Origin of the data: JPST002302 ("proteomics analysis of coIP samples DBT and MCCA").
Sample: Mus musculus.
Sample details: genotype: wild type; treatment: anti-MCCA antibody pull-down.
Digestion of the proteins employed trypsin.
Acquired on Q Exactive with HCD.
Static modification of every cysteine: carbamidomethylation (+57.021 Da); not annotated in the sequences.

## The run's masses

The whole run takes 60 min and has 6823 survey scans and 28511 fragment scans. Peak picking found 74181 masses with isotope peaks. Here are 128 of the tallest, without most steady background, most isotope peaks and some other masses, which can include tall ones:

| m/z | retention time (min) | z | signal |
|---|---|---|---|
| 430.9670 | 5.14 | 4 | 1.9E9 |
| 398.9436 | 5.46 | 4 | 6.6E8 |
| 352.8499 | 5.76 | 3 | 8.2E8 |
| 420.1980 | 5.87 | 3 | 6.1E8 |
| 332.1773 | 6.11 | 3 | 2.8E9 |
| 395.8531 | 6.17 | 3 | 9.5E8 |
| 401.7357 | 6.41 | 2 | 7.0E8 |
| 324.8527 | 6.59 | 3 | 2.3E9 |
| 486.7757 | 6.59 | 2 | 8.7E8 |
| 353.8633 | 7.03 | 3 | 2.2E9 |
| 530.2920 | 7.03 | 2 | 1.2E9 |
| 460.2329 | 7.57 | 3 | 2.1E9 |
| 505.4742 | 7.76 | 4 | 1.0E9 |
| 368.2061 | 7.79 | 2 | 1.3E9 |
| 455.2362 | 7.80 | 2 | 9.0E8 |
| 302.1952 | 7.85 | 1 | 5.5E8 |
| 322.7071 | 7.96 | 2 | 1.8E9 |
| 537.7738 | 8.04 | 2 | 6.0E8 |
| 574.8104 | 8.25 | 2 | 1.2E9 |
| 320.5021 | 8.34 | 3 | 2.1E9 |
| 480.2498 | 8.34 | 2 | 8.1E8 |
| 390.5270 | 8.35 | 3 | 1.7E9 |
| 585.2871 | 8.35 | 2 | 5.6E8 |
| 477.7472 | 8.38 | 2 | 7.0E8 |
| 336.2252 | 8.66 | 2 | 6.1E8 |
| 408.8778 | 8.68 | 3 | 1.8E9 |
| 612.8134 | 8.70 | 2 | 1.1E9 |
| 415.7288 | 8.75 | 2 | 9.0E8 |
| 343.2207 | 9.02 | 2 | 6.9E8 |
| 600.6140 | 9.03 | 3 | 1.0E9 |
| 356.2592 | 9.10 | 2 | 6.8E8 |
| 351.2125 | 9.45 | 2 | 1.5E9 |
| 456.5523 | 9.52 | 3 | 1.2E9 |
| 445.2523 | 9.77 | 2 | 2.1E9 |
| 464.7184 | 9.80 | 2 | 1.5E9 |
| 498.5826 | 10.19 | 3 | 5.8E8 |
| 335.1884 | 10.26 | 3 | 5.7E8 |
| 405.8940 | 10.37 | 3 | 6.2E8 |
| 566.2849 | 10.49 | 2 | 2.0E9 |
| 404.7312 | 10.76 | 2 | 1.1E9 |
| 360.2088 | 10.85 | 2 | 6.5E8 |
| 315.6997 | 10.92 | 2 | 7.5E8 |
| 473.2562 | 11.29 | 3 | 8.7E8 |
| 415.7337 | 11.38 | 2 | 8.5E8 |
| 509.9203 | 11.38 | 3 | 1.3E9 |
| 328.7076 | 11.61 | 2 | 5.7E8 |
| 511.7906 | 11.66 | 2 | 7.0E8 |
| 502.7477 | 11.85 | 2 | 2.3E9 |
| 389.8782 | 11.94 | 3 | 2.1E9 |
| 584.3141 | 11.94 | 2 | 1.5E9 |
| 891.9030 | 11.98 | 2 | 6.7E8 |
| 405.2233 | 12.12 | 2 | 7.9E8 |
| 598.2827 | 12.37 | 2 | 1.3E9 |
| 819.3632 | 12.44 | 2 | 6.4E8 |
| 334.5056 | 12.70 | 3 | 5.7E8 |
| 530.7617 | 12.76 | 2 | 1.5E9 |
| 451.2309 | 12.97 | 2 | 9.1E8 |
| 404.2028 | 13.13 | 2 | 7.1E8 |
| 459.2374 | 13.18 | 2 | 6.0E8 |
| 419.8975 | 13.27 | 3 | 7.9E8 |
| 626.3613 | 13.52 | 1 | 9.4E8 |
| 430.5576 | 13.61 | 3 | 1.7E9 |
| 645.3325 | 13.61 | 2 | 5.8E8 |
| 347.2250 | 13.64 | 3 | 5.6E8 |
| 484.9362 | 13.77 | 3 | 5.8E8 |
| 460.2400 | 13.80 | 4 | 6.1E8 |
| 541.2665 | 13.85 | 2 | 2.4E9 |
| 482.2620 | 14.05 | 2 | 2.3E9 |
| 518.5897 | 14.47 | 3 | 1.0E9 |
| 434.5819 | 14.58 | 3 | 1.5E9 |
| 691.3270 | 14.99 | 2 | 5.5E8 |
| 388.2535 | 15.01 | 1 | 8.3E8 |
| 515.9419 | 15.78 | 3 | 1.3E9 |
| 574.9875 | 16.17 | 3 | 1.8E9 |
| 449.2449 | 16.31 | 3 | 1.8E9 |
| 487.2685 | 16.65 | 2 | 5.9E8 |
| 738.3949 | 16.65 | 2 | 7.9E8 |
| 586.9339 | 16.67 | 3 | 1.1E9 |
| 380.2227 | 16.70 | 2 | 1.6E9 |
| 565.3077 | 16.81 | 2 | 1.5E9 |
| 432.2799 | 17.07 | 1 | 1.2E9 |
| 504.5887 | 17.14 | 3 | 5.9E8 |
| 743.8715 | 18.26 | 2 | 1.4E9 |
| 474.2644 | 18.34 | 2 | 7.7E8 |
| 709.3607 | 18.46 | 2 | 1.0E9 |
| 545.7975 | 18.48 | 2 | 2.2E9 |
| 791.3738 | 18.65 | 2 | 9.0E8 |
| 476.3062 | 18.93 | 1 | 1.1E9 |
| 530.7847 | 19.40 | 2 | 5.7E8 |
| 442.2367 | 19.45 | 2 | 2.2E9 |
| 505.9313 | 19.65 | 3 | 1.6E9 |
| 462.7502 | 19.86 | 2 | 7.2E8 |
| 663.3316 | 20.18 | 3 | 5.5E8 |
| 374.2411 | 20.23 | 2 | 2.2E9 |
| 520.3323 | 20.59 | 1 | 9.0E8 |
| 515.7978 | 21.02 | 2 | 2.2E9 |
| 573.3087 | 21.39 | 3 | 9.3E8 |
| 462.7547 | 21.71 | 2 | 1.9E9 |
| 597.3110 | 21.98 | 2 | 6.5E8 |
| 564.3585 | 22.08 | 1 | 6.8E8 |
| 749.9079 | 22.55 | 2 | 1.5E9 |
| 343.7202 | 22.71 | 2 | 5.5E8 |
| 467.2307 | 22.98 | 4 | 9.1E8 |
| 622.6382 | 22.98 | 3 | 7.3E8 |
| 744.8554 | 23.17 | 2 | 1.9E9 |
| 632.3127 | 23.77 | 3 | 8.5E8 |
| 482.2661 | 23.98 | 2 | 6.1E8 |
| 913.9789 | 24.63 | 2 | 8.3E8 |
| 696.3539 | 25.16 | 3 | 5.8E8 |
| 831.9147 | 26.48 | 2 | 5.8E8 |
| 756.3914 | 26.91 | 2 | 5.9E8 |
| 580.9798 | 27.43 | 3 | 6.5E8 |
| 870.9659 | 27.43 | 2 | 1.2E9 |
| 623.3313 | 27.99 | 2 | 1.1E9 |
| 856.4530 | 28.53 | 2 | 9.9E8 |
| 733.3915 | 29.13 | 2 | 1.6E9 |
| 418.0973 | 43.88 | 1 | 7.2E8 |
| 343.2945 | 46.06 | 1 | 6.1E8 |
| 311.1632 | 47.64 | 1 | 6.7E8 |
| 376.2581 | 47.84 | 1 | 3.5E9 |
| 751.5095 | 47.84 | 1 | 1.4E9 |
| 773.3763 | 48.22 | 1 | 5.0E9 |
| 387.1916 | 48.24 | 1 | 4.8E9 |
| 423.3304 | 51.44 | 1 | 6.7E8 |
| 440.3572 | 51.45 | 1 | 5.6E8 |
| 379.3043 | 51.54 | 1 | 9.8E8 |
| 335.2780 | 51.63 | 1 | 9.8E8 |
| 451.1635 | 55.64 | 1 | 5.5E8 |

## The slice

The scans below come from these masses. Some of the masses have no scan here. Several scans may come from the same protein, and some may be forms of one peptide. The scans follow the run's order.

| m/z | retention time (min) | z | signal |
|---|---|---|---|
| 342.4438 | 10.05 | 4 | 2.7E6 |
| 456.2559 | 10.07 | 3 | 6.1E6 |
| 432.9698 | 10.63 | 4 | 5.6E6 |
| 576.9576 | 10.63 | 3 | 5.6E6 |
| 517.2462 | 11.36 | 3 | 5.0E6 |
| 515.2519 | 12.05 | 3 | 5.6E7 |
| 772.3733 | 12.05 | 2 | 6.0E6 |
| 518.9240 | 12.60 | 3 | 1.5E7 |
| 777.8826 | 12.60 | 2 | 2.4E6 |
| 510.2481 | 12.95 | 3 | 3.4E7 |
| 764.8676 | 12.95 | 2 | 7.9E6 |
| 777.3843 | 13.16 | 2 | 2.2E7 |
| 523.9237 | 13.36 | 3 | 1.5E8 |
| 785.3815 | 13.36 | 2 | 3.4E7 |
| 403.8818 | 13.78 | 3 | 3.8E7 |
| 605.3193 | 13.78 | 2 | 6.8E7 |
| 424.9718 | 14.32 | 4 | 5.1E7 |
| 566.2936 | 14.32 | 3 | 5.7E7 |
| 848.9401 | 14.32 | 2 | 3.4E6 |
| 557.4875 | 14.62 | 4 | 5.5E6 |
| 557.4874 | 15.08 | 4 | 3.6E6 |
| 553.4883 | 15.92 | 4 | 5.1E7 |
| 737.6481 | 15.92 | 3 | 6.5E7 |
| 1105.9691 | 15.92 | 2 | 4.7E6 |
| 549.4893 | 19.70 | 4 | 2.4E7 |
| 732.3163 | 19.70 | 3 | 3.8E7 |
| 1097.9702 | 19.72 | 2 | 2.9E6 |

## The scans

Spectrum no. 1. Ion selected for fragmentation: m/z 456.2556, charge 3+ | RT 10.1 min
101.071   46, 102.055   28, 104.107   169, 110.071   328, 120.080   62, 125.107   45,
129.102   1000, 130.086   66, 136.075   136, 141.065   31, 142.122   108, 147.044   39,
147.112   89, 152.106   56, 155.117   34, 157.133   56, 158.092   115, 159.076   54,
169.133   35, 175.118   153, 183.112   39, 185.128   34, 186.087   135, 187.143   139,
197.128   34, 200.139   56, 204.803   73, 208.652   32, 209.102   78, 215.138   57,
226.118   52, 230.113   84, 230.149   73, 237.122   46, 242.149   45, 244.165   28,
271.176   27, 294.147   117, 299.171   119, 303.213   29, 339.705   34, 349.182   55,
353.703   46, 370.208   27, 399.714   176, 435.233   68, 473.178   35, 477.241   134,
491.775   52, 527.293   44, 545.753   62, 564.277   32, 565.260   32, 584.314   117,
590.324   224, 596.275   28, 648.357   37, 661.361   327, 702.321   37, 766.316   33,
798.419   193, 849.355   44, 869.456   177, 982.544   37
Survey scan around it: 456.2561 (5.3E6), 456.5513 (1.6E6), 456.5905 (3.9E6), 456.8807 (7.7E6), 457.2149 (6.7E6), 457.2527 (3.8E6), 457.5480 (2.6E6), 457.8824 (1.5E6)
Candidates:
1) AKNALAHALQSSR: confident
Ion assignments: 101.071 (Q immonium) | 110.071 (H immonium) | 158.092 (y1-17) | 175.118 (y1) | 183.112 (b2-17) | 200.139 (b2) | 299.171 (internal NAL) | 349.182 (y3) | 353.703 (b7(2+)) | 370.208 (internal NALA) | 399.714 (y7(2+)) | 435.233 (y8(2+)) | 477.241 (y4) | 491.775 (y9(2+)) | 527.293 (y10(2+)) | 584.314 (y11(2+)) | 590.324 (y5) | 648.357 (y12(2+)) | 661.361 (y6) | 798.419 (y7) | 869.456 (y8) | 982.544 (y9)

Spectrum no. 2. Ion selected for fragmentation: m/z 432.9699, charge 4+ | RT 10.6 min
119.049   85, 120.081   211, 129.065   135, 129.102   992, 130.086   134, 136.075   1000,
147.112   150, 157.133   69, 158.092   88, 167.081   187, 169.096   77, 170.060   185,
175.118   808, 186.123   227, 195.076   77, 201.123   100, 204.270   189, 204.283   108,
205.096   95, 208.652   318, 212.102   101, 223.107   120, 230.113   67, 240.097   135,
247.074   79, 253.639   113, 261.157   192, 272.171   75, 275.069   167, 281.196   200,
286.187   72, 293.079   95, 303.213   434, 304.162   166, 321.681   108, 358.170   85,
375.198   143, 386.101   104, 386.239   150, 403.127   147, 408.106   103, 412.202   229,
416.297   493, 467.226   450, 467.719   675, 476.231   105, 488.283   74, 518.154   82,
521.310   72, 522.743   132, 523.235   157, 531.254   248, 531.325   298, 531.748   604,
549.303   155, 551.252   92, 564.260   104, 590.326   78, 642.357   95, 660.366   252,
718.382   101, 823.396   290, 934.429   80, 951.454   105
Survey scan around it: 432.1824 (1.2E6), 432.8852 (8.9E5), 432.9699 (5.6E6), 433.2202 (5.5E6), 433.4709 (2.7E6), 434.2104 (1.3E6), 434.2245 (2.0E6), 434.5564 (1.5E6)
Candidates:
1) GKLSYTQQM[Dioxidation]EDLKR: fairly confident
Ion assignments: 136.075 (Y immonium) | 158.092 (y1-17) | 169.096 (b2-17) | 175.118 (y1) | 186.123 (b2) | 201.123 (internal LS) | 208.652 (y3(2+)) | 212.102 (internal TQ-18) | 230.113 (internal TQ) | 275.069 (internal M[Dioxidation]E-18) | 281.196 (b3-18) | 286.187 (y2-17) | 293.079 (internal M[Dioxidation]E) | 303.213 (y2) | 321.681 (y5-18(2+)) | 358.170 (internal TQQ) | 386.239 (b4) | 408.106 (internal M[Dioxidation]ED) | 412.202 (y6(2+)) | 416.297 (y3) | 467.226 (y7-18(2+)) | 467.719 (y7-17(2+)) | 476.231 (y7(2+)) | 521.310 (a5) | 531.254 (y8-18(2+)) | 531.325 (y4) | 531.748 (y8-17(2+)) | 549.303 (b5) | 642.357 (y5-18) | 660.366 (y5) | 823.396 (y6) | 934.429 (y7-17) | 951.454 (y7)

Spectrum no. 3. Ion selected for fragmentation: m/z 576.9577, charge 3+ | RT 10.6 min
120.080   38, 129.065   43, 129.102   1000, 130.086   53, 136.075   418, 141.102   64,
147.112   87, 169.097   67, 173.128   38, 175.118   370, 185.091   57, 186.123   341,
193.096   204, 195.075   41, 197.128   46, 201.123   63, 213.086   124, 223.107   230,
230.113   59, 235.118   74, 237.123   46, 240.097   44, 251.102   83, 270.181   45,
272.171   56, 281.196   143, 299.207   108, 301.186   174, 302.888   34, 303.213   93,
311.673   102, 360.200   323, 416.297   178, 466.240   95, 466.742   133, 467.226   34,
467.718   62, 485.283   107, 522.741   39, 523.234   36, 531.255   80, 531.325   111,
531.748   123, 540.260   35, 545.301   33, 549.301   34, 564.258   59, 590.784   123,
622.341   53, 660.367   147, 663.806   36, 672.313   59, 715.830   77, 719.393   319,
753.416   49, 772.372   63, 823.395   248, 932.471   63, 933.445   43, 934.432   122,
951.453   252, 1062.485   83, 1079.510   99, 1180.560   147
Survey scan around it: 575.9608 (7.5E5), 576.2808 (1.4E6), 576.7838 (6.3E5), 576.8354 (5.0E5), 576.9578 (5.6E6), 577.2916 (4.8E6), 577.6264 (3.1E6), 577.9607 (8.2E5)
The same neutral mass as scan 2, at another charge and at about the same time. The peaks in common include that scan's b5, y1, y2, y3, y4, y5, y6 and y7.
Candidates:
1) GKLSYTQQM[Dioxidation]EDLKR: fairly confident
Ion assignments: 136.075 (Y immonium) | 141.102 (b3-18(2+)) | 169.097 (b2-17) | 173.128 (internal LS-28) | 175.118 (y1) | 186.123 (b2) | 201.123 (internal LS) | 223.107 (internal SY-28) | 230.113 (internal TQ) | 251.102 (internal SY) | 281.196 (b3-18) | 299.207 (b3) | 303.213 (y2) | 416.297 (y3) | 467.226 (y7-18(2+)) | 467.718 (y7-17(2+)) | 531.255 (y8-18(2+)) | 531.325 (y4) | 531.748 (y8-17(2+)) | 540.260 (y8(2+)) | 549.301 (b5) | 590.784 (y9(2+)) | 660.367 (y5) | 663.806 (y10-17(2+)) | 672.313 (y10(2+)) | 715.830 (y11(2+)) | 772.372 (y12(2+)) | 823.395 (y6) | 933.445 (y7-18) | 934.432 (y7-17) | 951.453 (y7) | 1062.485 (y8-17) | 1079.510 (y8) | 1180.560 (y9)

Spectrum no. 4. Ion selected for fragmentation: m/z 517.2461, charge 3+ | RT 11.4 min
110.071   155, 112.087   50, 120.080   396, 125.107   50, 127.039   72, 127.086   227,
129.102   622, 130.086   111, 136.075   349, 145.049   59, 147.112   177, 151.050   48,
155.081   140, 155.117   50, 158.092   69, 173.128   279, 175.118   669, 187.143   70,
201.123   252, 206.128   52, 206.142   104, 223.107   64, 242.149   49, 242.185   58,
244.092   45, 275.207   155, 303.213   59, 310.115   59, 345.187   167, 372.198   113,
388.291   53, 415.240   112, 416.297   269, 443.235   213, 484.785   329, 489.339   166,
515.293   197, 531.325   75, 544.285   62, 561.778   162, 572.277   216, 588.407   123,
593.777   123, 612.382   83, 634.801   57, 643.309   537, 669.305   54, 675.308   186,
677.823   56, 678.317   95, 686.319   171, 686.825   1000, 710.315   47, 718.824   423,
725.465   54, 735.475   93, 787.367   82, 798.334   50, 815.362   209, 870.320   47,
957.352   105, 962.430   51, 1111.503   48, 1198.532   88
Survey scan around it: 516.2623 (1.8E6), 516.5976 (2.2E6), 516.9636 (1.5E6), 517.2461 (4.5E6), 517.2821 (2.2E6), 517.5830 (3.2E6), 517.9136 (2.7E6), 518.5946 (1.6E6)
Against scan 2, the neutral mass is about 179.13 Da lighter. Recurring here: scan 2's y1, y2, y3 and y4.
Candidates:
1) LSYTQQM[Oxidation]EDLKR + a sodium ion in place of a proton (+21.982 Da) (site open): fairly confident
Ion assignments: 112.087 (R-17 immonium) | 136.075 (Y immonium) | 158.092 (y1-17) | 173.128 (a2) | 175.118 (y1) | 201.123 (b2) | 303.213 (y2) | 416.297 (y3) | 531.325 (y4) | 561.778 (y9-64(2+)) | 593.777 (y9(2+)) | 643.309 (y10-64(2+)) | 675.308 (y10(2+)) | 686.825 (y11-64(2+)) | 710.315 (y11-17(2+)) | 718.824 (y11(2+))

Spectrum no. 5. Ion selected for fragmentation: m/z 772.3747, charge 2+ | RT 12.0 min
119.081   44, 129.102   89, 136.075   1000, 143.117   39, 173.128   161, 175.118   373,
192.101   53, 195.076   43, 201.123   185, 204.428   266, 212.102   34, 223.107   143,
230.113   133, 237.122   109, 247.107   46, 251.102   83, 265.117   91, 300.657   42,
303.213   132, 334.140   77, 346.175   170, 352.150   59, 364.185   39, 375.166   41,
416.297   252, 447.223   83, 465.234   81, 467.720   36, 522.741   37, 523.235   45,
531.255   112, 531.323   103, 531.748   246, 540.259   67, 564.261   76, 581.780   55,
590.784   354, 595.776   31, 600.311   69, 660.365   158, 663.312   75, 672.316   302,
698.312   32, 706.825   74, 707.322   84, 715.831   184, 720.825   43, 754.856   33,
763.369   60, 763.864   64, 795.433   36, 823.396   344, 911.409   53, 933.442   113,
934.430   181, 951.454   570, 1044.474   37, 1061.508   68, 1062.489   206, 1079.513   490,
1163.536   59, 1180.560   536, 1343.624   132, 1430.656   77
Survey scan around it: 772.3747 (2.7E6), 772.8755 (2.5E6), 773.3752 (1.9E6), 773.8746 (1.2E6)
Compared with scan 2, this peptide measures about 185.12 Da lighter. Shared peaks include scan 2's y1, y2, y3, y4, y5, y6 and y7. Shifted by that mass: scan 2's b4 to 201.123 (b2 here), b5 to 364.185 (b3 here).
Candidates:
1) LSYTQQM[Dioxidation]EDLKR: fairly confident
Ion assignments: 136.075 (Y immonium) | 173.128 (a2) | 175.118 (y1) | 201.123 (b2) | 212.102 (internal TQ-18) | 223.107 (internal SY-28) | 230.113 (internal TQ) | 237.122 (internal YT-28) | 247.107 (internal YT-18) | 251.102 (internal SY) | 265.117 (internal YT) | 303.213 (y2) | 334.140 (internal SYT-18) | 346.175 (b3-18) | 352.150 (internal SYT) | 364.185 (b3) | 416.297 (y3) | 447.223 (b4-18) | 465.234 (b4) | 467.720 (y7-17(2+)) | 531.255 (y8-18(2+)) | 531.323 (y4) | 531.748 (y8-17(2+)) | 540.259 (y8(2+)) | 581.780 (y9-18(2+)) | 590.784 (y9(2+)) | 660.365 (y5) | 663.312 (y10-18(2+)) | 672.316 (y10(2+)) | 706.825 (y11-18(2+)) | 707.322 (y11-17(2+)) | 715.831 (y11(2+)) | 763.369 (precursor-18(2+)) | 763.864 (precursor-17(2+)) | 823.396 (y6) | 933.442 (y7-18) | 934.430 (y7-17) | 951.454 (y7) | 1061.508 (y8-18) | 1062.489 (y8-17) | 1079.513 (y8) | 1163.536 (y9-17) | 1180.560 (y9) | 1343.624 (y10) | 1430.656 (y11)

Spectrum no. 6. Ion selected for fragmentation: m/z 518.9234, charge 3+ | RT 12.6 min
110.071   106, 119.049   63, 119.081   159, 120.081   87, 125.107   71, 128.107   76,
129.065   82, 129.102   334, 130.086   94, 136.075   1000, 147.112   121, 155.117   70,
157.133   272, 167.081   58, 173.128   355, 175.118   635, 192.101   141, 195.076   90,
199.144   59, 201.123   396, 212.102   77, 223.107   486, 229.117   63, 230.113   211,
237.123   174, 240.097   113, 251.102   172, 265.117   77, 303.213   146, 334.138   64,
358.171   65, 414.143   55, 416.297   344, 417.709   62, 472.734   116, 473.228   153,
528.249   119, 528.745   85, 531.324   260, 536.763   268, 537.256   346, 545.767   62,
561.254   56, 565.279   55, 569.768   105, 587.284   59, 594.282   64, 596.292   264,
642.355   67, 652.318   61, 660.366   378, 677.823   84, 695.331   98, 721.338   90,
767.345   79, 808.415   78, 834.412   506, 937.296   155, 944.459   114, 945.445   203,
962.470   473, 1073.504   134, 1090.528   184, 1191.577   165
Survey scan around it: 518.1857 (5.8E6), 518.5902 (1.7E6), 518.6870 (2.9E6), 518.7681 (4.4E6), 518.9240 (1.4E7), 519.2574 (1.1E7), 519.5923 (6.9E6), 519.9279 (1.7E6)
Candidates: not identified

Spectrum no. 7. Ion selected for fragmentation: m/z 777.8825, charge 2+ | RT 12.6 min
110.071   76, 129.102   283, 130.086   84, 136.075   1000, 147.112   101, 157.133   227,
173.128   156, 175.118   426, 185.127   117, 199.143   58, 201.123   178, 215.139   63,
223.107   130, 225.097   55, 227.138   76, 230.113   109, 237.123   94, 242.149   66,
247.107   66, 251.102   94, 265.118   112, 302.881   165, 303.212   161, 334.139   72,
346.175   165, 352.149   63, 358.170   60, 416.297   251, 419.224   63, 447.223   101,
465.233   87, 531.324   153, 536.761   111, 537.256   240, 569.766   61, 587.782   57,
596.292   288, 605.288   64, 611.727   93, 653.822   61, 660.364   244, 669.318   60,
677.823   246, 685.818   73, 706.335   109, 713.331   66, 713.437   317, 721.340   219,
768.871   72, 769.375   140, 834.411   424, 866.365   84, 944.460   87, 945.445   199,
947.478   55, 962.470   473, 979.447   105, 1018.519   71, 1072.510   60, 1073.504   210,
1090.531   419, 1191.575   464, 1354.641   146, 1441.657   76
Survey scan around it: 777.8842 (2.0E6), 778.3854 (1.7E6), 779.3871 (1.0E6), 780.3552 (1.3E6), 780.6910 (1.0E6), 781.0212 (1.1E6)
Candidates: none found

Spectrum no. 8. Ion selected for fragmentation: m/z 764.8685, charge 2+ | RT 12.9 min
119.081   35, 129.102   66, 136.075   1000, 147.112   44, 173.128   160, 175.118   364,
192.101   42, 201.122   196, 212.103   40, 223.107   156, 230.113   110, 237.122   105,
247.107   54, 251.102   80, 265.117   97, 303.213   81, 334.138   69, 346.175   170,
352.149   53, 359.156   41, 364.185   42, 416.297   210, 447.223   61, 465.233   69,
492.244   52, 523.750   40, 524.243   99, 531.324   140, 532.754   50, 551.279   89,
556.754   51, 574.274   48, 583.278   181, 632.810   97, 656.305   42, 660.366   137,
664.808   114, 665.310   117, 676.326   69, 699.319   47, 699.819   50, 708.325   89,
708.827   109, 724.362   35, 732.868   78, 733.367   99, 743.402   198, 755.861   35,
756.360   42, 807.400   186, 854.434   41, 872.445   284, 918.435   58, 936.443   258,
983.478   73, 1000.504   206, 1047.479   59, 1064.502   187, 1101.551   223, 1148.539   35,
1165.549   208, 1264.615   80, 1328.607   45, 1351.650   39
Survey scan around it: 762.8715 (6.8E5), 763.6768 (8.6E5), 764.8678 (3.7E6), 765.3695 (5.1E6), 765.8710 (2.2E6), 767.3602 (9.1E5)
Against scan 4, this peptide measures about 20.99 Da lighter. Shared peaks include that scan's b2, y1, y2, y3 and y4. Moved by the same mass, divided by the ion's charge: that scan's y9(2+) to 583.278, y10(2+) to 664.808, y11(2+) to 708.325.
Candidates:
1) LSYTQQ[Deamidated]M[Oxidation]EDLKR: confident
Ion assignments: 136.075 (Y immonium) | 173.128 (a2) | 175.118 (y1) | 201.122 (b2) | 212.103 (internal TQ-18) | 223.107 (internal SY-28) | 230.113 (internal TQ) | 237.122 (internal YT-28) | 247.107 (internal YT-18) | 251.102 (internal SY) | 265.117 (internal YT) | 303.213 (y2) | 334.138 (internal SYT-18) | 346.175 (b3-18) | 352.149 (internal SYT) | 359.156 (internal TQQ[Deamidated]) | 364.185 (b3) | 416.297 (y3) | 447.223 (b4-18) | 465.233 (b4) | 523.750 (y8-18(2+)) | 524.243 (y8-17(2+)) | 531.324 (y4) | 532.754 (y8(2+)) | 551.279 (y9-64(2+)) | 574.274 (y9-18(2+)) | 583.278 (y9(2+)) | 632.810 (y10-64(2+)) | 660.366 (y5) | 664.808 (y10(2+)) | 665.310 (y10(2+)+i) | 676.326 (y11-64(2+)) | 699.319 (y11-18(2+)) | 699.819 (y11-18(2+)+i) | 708.325 (y11(2+)) | 708.827 (y11(2+)+i) | 732.868 (precursor-64(2+)) | 733.367 (precursor-64(2+)+i) | 743.402 (y6-64) | 755.861 (precursor-18(2+)) | 756.360 (precursor-17(2+)) | 807.400 (y6) | 872.445 (y7-64) | 918.435 (y7-18) | 936.443 (y7) | 1000.504 (y8-64) | 1047.479 (y8-17) | 1064.502 (y8) | 1101.551 (y9-64) | 1165.549 (y9) | 1264.615 (y10-64) | 1328.607 (y10) | 1351.650 (y11-64)

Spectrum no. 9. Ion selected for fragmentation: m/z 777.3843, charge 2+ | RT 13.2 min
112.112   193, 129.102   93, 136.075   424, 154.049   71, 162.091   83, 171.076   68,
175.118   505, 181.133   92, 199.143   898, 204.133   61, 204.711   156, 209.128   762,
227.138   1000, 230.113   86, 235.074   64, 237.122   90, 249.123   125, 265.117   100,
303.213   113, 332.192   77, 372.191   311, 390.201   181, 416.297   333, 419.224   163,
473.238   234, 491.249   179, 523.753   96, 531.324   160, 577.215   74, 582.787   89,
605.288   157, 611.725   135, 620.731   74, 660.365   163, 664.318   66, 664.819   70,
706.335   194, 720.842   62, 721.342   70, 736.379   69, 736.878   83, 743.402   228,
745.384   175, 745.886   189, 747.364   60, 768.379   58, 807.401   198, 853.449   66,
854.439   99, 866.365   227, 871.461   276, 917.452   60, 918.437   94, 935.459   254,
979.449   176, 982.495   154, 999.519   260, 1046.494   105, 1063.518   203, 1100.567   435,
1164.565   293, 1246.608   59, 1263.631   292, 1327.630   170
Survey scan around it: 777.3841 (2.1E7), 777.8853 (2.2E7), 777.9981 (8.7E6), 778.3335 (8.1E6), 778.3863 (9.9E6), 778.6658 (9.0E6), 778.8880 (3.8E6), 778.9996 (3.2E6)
Relative to scan 4, the neutral mass is about 4.04 Da heavier. Shared peaks include scan 4's y1, y2, y3 and y4.
Candidates:
1) [Delta:H(2)C(2)]-LSYTQQM[Oxidation]EDLKR: leaning
Ion assignments: 112.112 (a1) | 136.075 (Y immonium) | 175.118 (y1) | 199.143 (a2) | 209.128 (b2-18) | 227.138 (b2) | 230.113 (internal TQ) | 237.122 (internal YT-28) | 265.117 (internal YT) | 303.213 (y2) | 372.191 (b3-18) | 390.201 (b3) | 416.297 (y3) | 473.238 (b4-18) | 491.249 (b4) | 523.753 (y8-17(2+)) | 531.324 (y4) | 582.787 (y9(2+)) | 660.365 (y5) | 664.318 (y10(2+)) | 664.819 (y10(2+)+i) | 743.402 (y6-64) | 745.384 (precursor-64(2+)) | 745.886 (precursor-64(2+)+i) | 747.364 (b6) | 768.379 (precursor-18(2+)) | 807.401 (y6) | 871.461 (y7-64) | 917.452 (y7-18) | 918.437 (y7-17) | 935.459 (y7) | 999.519 (y8-64) | 1046.494 (y8-17) | 1063.518 (y8) | 1100.567 (y9-64) | 1164.565 (y9) | 1263.631 (y10-64) | 1327.630 (y10)

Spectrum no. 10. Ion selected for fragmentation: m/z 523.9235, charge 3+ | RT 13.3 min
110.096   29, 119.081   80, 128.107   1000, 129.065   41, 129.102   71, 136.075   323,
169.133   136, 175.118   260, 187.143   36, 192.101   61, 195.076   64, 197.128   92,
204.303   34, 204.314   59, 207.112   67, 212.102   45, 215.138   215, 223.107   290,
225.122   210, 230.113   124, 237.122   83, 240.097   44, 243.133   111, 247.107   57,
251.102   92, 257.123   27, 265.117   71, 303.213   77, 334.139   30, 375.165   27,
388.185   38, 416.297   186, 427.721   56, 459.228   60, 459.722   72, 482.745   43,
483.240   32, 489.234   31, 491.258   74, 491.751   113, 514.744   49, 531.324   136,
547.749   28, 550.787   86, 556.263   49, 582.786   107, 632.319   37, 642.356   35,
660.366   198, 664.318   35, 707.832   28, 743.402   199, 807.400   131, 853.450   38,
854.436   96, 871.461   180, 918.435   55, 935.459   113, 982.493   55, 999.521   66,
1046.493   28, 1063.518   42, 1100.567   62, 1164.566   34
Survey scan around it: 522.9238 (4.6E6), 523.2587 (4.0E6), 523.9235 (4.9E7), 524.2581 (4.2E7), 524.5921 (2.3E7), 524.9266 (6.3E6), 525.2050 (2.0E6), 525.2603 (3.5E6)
Relative to scan 4, the neutral mass is about 20.03 Da heavier. The peaks in common include that scan's y1, y2, y3 and y4.
Candidates:
1) [Acetyl]-LSYTQQM[Oxidation]EDLKR: fairly confident
Ion assignments: 128.107 (a1) | 136.075 (Y immonium) | 175.118 (y1) | 212.102 (internal TQ-18) | 215.138 (a2) | 223.107 (internal SY-28) | 225.122 (b2-18) | 230.113 (internal TQ) | 237.122 (internal YT-28) | 243.133 (b2) | 247.107 (internal YT-18) | 251.102 (internal SY) | 257.123 (internal QQ) | 265.117 (internal YT) | 303.213 (y2) | 388.185 (b3-18) | 416.297 (y3) | 459.228 (y7-18(2+)) | 459.722 (y7-17(2+)) | 489.234 (b4-18) | 531.324 (y4) | 550.787 (y9-64(2+)) | 582.786 (y9(2+)) | 632.319 (y10-64(2+)) | 642.356 (y5-18) | 660.366 (y5) | 664.318 (y10(2+)) | 707.832 (y11(2+)) | 743.402 (y6-64) | 807.400 (y6) | 871.461 (y7-64) | 918.435 (y7-17) | 935.459 (y7) | 999.521 (y8-64) | 1046.493 (y8-17) | 1063.518 (y8) | 1100.567 (y9-64) | 1164.566 (y9)

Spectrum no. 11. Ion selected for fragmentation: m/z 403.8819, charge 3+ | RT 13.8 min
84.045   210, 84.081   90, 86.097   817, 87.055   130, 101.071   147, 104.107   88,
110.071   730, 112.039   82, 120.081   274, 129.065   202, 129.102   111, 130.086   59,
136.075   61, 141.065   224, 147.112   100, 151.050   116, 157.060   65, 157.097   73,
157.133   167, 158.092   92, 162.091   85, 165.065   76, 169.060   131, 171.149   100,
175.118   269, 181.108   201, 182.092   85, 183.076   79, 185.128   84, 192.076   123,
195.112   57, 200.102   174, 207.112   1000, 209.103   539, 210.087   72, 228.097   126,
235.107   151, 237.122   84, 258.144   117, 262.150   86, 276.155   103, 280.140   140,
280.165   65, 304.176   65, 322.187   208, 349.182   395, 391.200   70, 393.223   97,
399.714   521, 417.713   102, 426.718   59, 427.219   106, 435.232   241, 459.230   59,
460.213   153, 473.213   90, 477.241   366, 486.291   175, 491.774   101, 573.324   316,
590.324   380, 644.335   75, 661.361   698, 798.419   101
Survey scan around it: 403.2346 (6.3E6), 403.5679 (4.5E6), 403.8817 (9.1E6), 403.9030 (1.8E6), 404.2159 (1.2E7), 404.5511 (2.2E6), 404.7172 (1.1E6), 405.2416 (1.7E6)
Relative to scan 1, the neutral mass is about 157.12 Da lighter. The peaks in common include scan 1's y3, y4, y5, y6, y7, y7(2+), y8(2+) and y9(2+).
Candidates:
1) [Acetyl]-NALAHALQSSR: fairly confident
Ion assignments: 84.045 (Q-17 immonium) | 86.097 (L/I immonium) | 87.055 (N immonium) | 101.071 (Q immonium) | 110.071 (H immonium) | 129.065 (a1) | 157.060 (b1) | 157.133 (internal AL-28) | 158.092 (y1-17) | 175.118 (y1) | 181.108 (internal AH-28) | 185.128 (internal AL) | 200.102 (a2) | 209.103 (internal AH) | 210.087 (b2-18) | 228.097 (b2) | 262.150 (y2) | 280.140 (internal AHA) | 322.187 (internal LAH) | 349.182 (y3) | 391.200 (y7-17(2+)) | 393.223 (internal ALAH) | 399.714 (y7(2+)) | 426.718 (y8-17(2+)) | 435.232 (y8(2+)) | 459.230 (y4-18) | 460.213 (y4-17) | 477.241 (y4) | 491.774 (y9(2+)) | 590.324 (y5) | 644.335 (y6-17) | 661.361 (y6) | 798.419 (y7)

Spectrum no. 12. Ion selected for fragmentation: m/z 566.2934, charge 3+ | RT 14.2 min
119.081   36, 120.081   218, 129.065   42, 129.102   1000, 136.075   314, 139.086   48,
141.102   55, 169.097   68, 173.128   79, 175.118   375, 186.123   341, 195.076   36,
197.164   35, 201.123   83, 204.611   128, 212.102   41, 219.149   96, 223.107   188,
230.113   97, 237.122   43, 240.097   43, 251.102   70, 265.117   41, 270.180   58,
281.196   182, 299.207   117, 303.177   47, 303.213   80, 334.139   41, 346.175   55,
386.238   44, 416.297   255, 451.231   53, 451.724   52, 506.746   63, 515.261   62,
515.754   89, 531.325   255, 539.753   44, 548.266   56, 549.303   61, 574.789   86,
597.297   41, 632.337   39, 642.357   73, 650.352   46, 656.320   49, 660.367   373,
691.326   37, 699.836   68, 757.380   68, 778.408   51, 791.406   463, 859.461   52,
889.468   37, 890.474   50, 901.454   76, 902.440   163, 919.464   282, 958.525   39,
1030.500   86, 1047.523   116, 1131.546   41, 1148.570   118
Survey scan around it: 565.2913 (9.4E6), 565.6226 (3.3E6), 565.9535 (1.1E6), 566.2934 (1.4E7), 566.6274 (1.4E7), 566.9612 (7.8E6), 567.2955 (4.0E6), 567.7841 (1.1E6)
Against scan 2, this peptide measures about 31.99 Da lighter. Shared peaks include that scan's b2, b4, b5, y1, y2, y3, y4 and y5. Moved by the same mass: scan 2's y6 to 791.406, y7 to 919.464.
Candidates:
1) GKLSYTQQMEDLKR: confident
Ion assignments: 136.075 (Y immonium) | 141.102 (b3-18(2+)) | 169.097 (b2-17) | 173.128 (internal LS-28) | 175.118 (y1) | 186.123 (b2) | 201.123 (internal LS) | 212.102 (internal TQ-18) | 223.107 (internal SY-28) | 230.113 (internal TQ) | 237.122 (internal YT-28) | 251.102 (internal SY) | 265.117 (internal YT) | 281.196 (b3-18) | 299.207 (b3) | 303.213 (y2) | 386.238 (b4) | 416.297 (y3) | 451.231 (y7-18(2+)) | 451.724 (y7-17(2+)) | 515.261 (y8-18(2+)) | 515.754 (y8-17(2+)) | 531.325 (y4) | 549.303 (b5) | 574.789 (y9(2+)) | 632.337 (b6-18) | 642.357 (y5-18) | 650.352 (b6) | 656.320 (y10(2+)) | 660.367 (y5) | 691.326 (y11-17(2+)) | 699.836 (y11(2+)) | 778.408 (b7) | 791.406 (y6) | 901.454 (y7-18) | 902.440 (y7-17) | 919.464 (y7) | 1030.500 (y8-17) | 1047.523 (y8) | 1131.546 (y9-17) | 1148.570 (y9)

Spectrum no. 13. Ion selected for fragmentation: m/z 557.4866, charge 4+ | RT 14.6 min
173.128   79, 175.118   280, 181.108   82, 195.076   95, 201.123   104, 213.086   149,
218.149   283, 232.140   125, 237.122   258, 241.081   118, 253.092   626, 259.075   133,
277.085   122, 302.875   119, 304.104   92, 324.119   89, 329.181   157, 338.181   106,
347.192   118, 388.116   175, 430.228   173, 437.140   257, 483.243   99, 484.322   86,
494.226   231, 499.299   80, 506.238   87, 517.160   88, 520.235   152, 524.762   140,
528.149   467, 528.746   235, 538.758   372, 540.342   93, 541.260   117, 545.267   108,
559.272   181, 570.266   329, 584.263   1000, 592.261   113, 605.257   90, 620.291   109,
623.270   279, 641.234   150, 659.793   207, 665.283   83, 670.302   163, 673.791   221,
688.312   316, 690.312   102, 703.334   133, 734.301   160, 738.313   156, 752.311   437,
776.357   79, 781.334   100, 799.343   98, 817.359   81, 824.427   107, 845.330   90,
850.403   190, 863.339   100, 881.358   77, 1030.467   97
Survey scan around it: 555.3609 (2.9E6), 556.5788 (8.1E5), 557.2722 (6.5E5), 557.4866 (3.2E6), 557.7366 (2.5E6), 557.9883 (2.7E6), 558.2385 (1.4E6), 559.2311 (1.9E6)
Candidates: unknown

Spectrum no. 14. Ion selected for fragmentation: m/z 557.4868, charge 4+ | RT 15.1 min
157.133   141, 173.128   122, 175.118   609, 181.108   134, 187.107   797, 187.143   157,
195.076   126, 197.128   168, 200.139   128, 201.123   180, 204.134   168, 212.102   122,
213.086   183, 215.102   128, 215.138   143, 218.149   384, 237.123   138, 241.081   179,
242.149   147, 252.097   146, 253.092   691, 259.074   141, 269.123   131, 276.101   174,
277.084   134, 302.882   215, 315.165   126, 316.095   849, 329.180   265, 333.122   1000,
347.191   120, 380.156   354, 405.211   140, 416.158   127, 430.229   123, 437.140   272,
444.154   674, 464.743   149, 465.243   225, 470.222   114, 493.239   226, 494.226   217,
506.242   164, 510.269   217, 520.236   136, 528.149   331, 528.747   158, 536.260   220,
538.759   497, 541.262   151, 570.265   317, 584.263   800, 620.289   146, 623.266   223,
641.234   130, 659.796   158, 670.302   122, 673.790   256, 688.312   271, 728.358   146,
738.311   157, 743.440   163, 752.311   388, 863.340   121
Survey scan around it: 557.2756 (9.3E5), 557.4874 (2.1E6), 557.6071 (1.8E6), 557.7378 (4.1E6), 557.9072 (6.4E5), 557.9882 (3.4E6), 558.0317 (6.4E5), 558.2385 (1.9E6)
Candidates: none found

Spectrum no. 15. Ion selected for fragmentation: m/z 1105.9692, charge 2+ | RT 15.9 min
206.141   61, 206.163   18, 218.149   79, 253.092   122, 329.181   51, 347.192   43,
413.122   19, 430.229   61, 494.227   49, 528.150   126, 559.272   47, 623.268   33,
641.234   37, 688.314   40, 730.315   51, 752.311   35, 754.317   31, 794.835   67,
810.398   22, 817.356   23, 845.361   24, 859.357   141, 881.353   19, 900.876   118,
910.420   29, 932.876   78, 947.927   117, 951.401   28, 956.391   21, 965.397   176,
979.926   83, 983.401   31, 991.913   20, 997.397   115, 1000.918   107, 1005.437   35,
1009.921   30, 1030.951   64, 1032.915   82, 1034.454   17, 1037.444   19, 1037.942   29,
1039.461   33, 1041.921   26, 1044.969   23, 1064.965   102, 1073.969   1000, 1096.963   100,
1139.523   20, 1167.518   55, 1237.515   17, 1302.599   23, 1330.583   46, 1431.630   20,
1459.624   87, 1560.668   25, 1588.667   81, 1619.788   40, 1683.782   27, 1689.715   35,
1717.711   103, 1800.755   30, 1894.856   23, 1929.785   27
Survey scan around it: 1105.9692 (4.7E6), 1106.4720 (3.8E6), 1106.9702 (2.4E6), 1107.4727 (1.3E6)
Candidates:
1) HDCDLLREQYEEEM[Oxidation]EAK: confident
Ion assignments: 218.149 (y2) | 253.092 (b2) | 329.181 (y3-18) | 347.192 (y3) | 413.122 (b3) | 430.229 (y4-64) | 494.227 (y4) | 528.150 (b4) | 559.272 (y5-64) | 623.268 (y5) | 641.234 (b5) | 688.314 (y6-64) | 730.315 (b11(2+)) | 752.311 (y6) | 754.317 (b6) | 794.835 (b12(2+)) | 817.356 (y7-64) | 859.357 (b13(2+)) | 881.353 (y7) | 910.420 (b7) | 932.876 (b14(2+)) | 947.927 (y15-64(2+)) | 979.926 (y15(2+)) | 997.397 (b15(2+)) | 1005.437 (y16-64(2+)) | 1032.915 (b16(2+)) | 1037.444 (y16(2+)) | 1037.942 (y16(2+)+i) | 1039.461 (b8) | 1073.969 (precursor-64(2+)) | 1096.963 (precursor-18(2+)) | 1139.523 (a9) | 1167.518 (b9) | 1237.515 (y10-64) | 1330.583 (b10) | 1431.630 (a11) | 1459.624 (b11) | 1560.668 (a12) | 1588.667 (b12) | 1619.788 (y13-64) | 1683.782 (y13) | 1689.715 (a13) | 1717.711 (b13) | 1800.755 (b14-64) | 1929.785 (b15-64)

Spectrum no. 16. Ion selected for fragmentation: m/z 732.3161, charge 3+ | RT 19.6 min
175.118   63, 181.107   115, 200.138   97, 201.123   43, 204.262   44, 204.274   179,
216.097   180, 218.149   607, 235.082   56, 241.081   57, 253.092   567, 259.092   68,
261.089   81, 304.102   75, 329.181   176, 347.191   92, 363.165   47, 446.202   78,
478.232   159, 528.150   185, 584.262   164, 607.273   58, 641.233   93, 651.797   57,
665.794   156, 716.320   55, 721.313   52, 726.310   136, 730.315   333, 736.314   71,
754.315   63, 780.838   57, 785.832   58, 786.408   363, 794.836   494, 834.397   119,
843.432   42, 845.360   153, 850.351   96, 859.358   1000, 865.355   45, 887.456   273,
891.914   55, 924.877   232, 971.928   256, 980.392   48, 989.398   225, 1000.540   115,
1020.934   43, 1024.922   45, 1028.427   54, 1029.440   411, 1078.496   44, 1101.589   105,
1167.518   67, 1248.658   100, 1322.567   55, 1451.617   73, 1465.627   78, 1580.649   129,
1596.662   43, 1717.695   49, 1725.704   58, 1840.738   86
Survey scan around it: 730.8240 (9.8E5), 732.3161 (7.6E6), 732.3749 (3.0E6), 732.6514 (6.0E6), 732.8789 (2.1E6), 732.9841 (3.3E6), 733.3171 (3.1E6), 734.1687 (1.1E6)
Against scan 15, this peptide measures about 16.00 Da lighter. The peaks in common include scan 15's b6, b9, b11(2+), b12(2+), b13, b13(2+), y2 and y3. Shifted by that mass, divided by the ion's charge: scan 15's b14(2+) to 924.877, b15(2+) to 989.398, b16(2+) to 1024.922, y4 to 478.232, y5 to 607.273.
Candidates:
1) HDCDLLREQYEEEMEAK: confident
Ion assignments: 200.138 (y2-18) | 201.123 (y2-17) | 218.149 (y2) | 235.082 (b2-18) | 241.081 (internal EE-18) | 253.092 (b2) | 259.092 (internal EE) | 261.089 (internal EM) | 329.181 (y3-18) | 347.191 (y3) | 478.232 (y4) | 528.150 (b4) | 584.262 (b9(2+)) | 607.273 (y5) | 641.233 (b5) | 665.794 (b10(2+)) | 721.313 (y11(2+)) | 726.310 (precursor-18(3+)) | 730.315 (b11(2+)) | 736.314 (y6) | 754.315 (b6) | 785.832 (b12-18(2+)) | 794.836 (b12(2+)) | 834.397 (y13(2+)) | 850.351 (b13-18(2+)) | 859.358 (b13(2+)) | 865.355 (y7) | 891.914 (y14(2+)) | 924.877 (b14(2+)) | 971.928 (y15(2+)) | 980.392 (b15-18(2+)) | 989.398 (b15(2+)) | 1020.934 (y16-17(2+)) | 1024.922 (b16(2+)) | 1028.427 (y8) | 1029.440 (y16(2+)) | 1167.518 (b9) | 1717.695 (b13)
Probably co-isolated: SQFTITPGSEQIR/2 at m/z 732.38, with 175.118 (y1) | 216.097 (b2) | 363.165 (b3) | 786.408 (y7) | 887.456 (y8) | 1000.540 (y9) | 1101.589 (y10) | 1248.658 (y11)

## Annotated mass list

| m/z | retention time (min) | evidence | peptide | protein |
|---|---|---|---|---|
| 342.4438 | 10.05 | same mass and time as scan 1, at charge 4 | AKNALAHALQSSR | Myh6 (or a close relative) |
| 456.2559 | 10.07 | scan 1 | AKNALAHALQSSR | Myh6 (or a close relative) |
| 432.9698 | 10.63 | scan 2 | GKLSYTQQM[Dioxidation]EDLKR | Myh6 |
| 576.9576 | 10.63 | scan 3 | GKLSYTQQM[Dioxidation]EDLKR | Myh6 |
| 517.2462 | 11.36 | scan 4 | LSYTQQM[Oxidation]EDLKR with a sodium ion in place of a proton (+21.982 Da) (unlocalised) | Myh6 |
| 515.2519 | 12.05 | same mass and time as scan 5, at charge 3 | LSYTQQM[Dioxidation]EDLKR | Myh6 |
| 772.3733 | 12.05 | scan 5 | LSYTQQM[Dioxidation]EDLKR | Myh6 |
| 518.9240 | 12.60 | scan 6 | unknown | - |
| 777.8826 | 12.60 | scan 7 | unknown | - |
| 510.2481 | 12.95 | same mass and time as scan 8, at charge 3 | LSYTQQ[Deamidated]M[Oxidation]EDLKR | Myh6 |
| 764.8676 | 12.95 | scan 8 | LSYTQQ[Deamidated]M[Oxidation]EDLKR | Myh6 |
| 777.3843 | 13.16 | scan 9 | [Delta:H(2)C(2)]-LSYTQQM[Oxidation]EDLKR (uncertain) | Myh6, if the peptide is right |
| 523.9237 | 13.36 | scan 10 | [Acetyl]-LSYTQQM[Oxidation]EDLKR | Myh6 |
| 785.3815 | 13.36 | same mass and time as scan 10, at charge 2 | [Acetyl]-LSYTQQM[Oxidation]EDLKR | Myh6 |
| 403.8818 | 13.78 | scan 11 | [Acetyl]-NALAHALQSSR | Myh6 (or a close relative) |
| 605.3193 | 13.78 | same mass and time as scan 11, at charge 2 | [Acetyl]-NALAHALQSSR | Myh6 (or a close relative) |
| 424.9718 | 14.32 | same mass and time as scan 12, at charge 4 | GKLSYTQQMEDLKR | Myh6 |
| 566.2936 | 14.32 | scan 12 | GKLSYTQQMEDLKR | Myh6 |
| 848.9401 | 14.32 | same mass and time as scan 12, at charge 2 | GKLSYTQQMEDLKR | Myh6 |
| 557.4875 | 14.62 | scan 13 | unknown | - |
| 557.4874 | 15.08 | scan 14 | unknown | - |
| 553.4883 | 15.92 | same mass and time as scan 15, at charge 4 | HDCDLLREQYEEEM[Oxidation]EAK | Myh6 |
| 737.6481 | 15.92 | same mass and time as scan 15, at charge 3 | HDCDLLREQYEEEM[Oxidation]EAK | Myh6 |
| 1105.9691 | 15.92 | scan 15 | HDCDLLREQYEEEM[Oxidation]EAK | Myh6 |
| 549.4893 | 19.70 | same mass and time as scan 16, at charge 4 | HDCDLLREQYEEEMEAK | Myh6 |
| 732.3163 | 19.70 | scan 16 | HDCDLLREQYEEEMEAK | Myh6 |
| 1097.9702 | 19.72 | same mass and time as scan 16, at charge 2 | HDCDLLREQYEEEMEAK | Myh6 |

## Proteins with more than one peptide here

- Scans 1, 2, 3, 4, 5, 8, 10, 11, 12, 15 and 16: 5 peptides of Myosin-6 (Myh6, Q02566). These scans cover residues 1306-1319 and 1327-1356 of its 1938 residues. 2 of the peptides could also come from a close relative. Scan 9 may belong here too.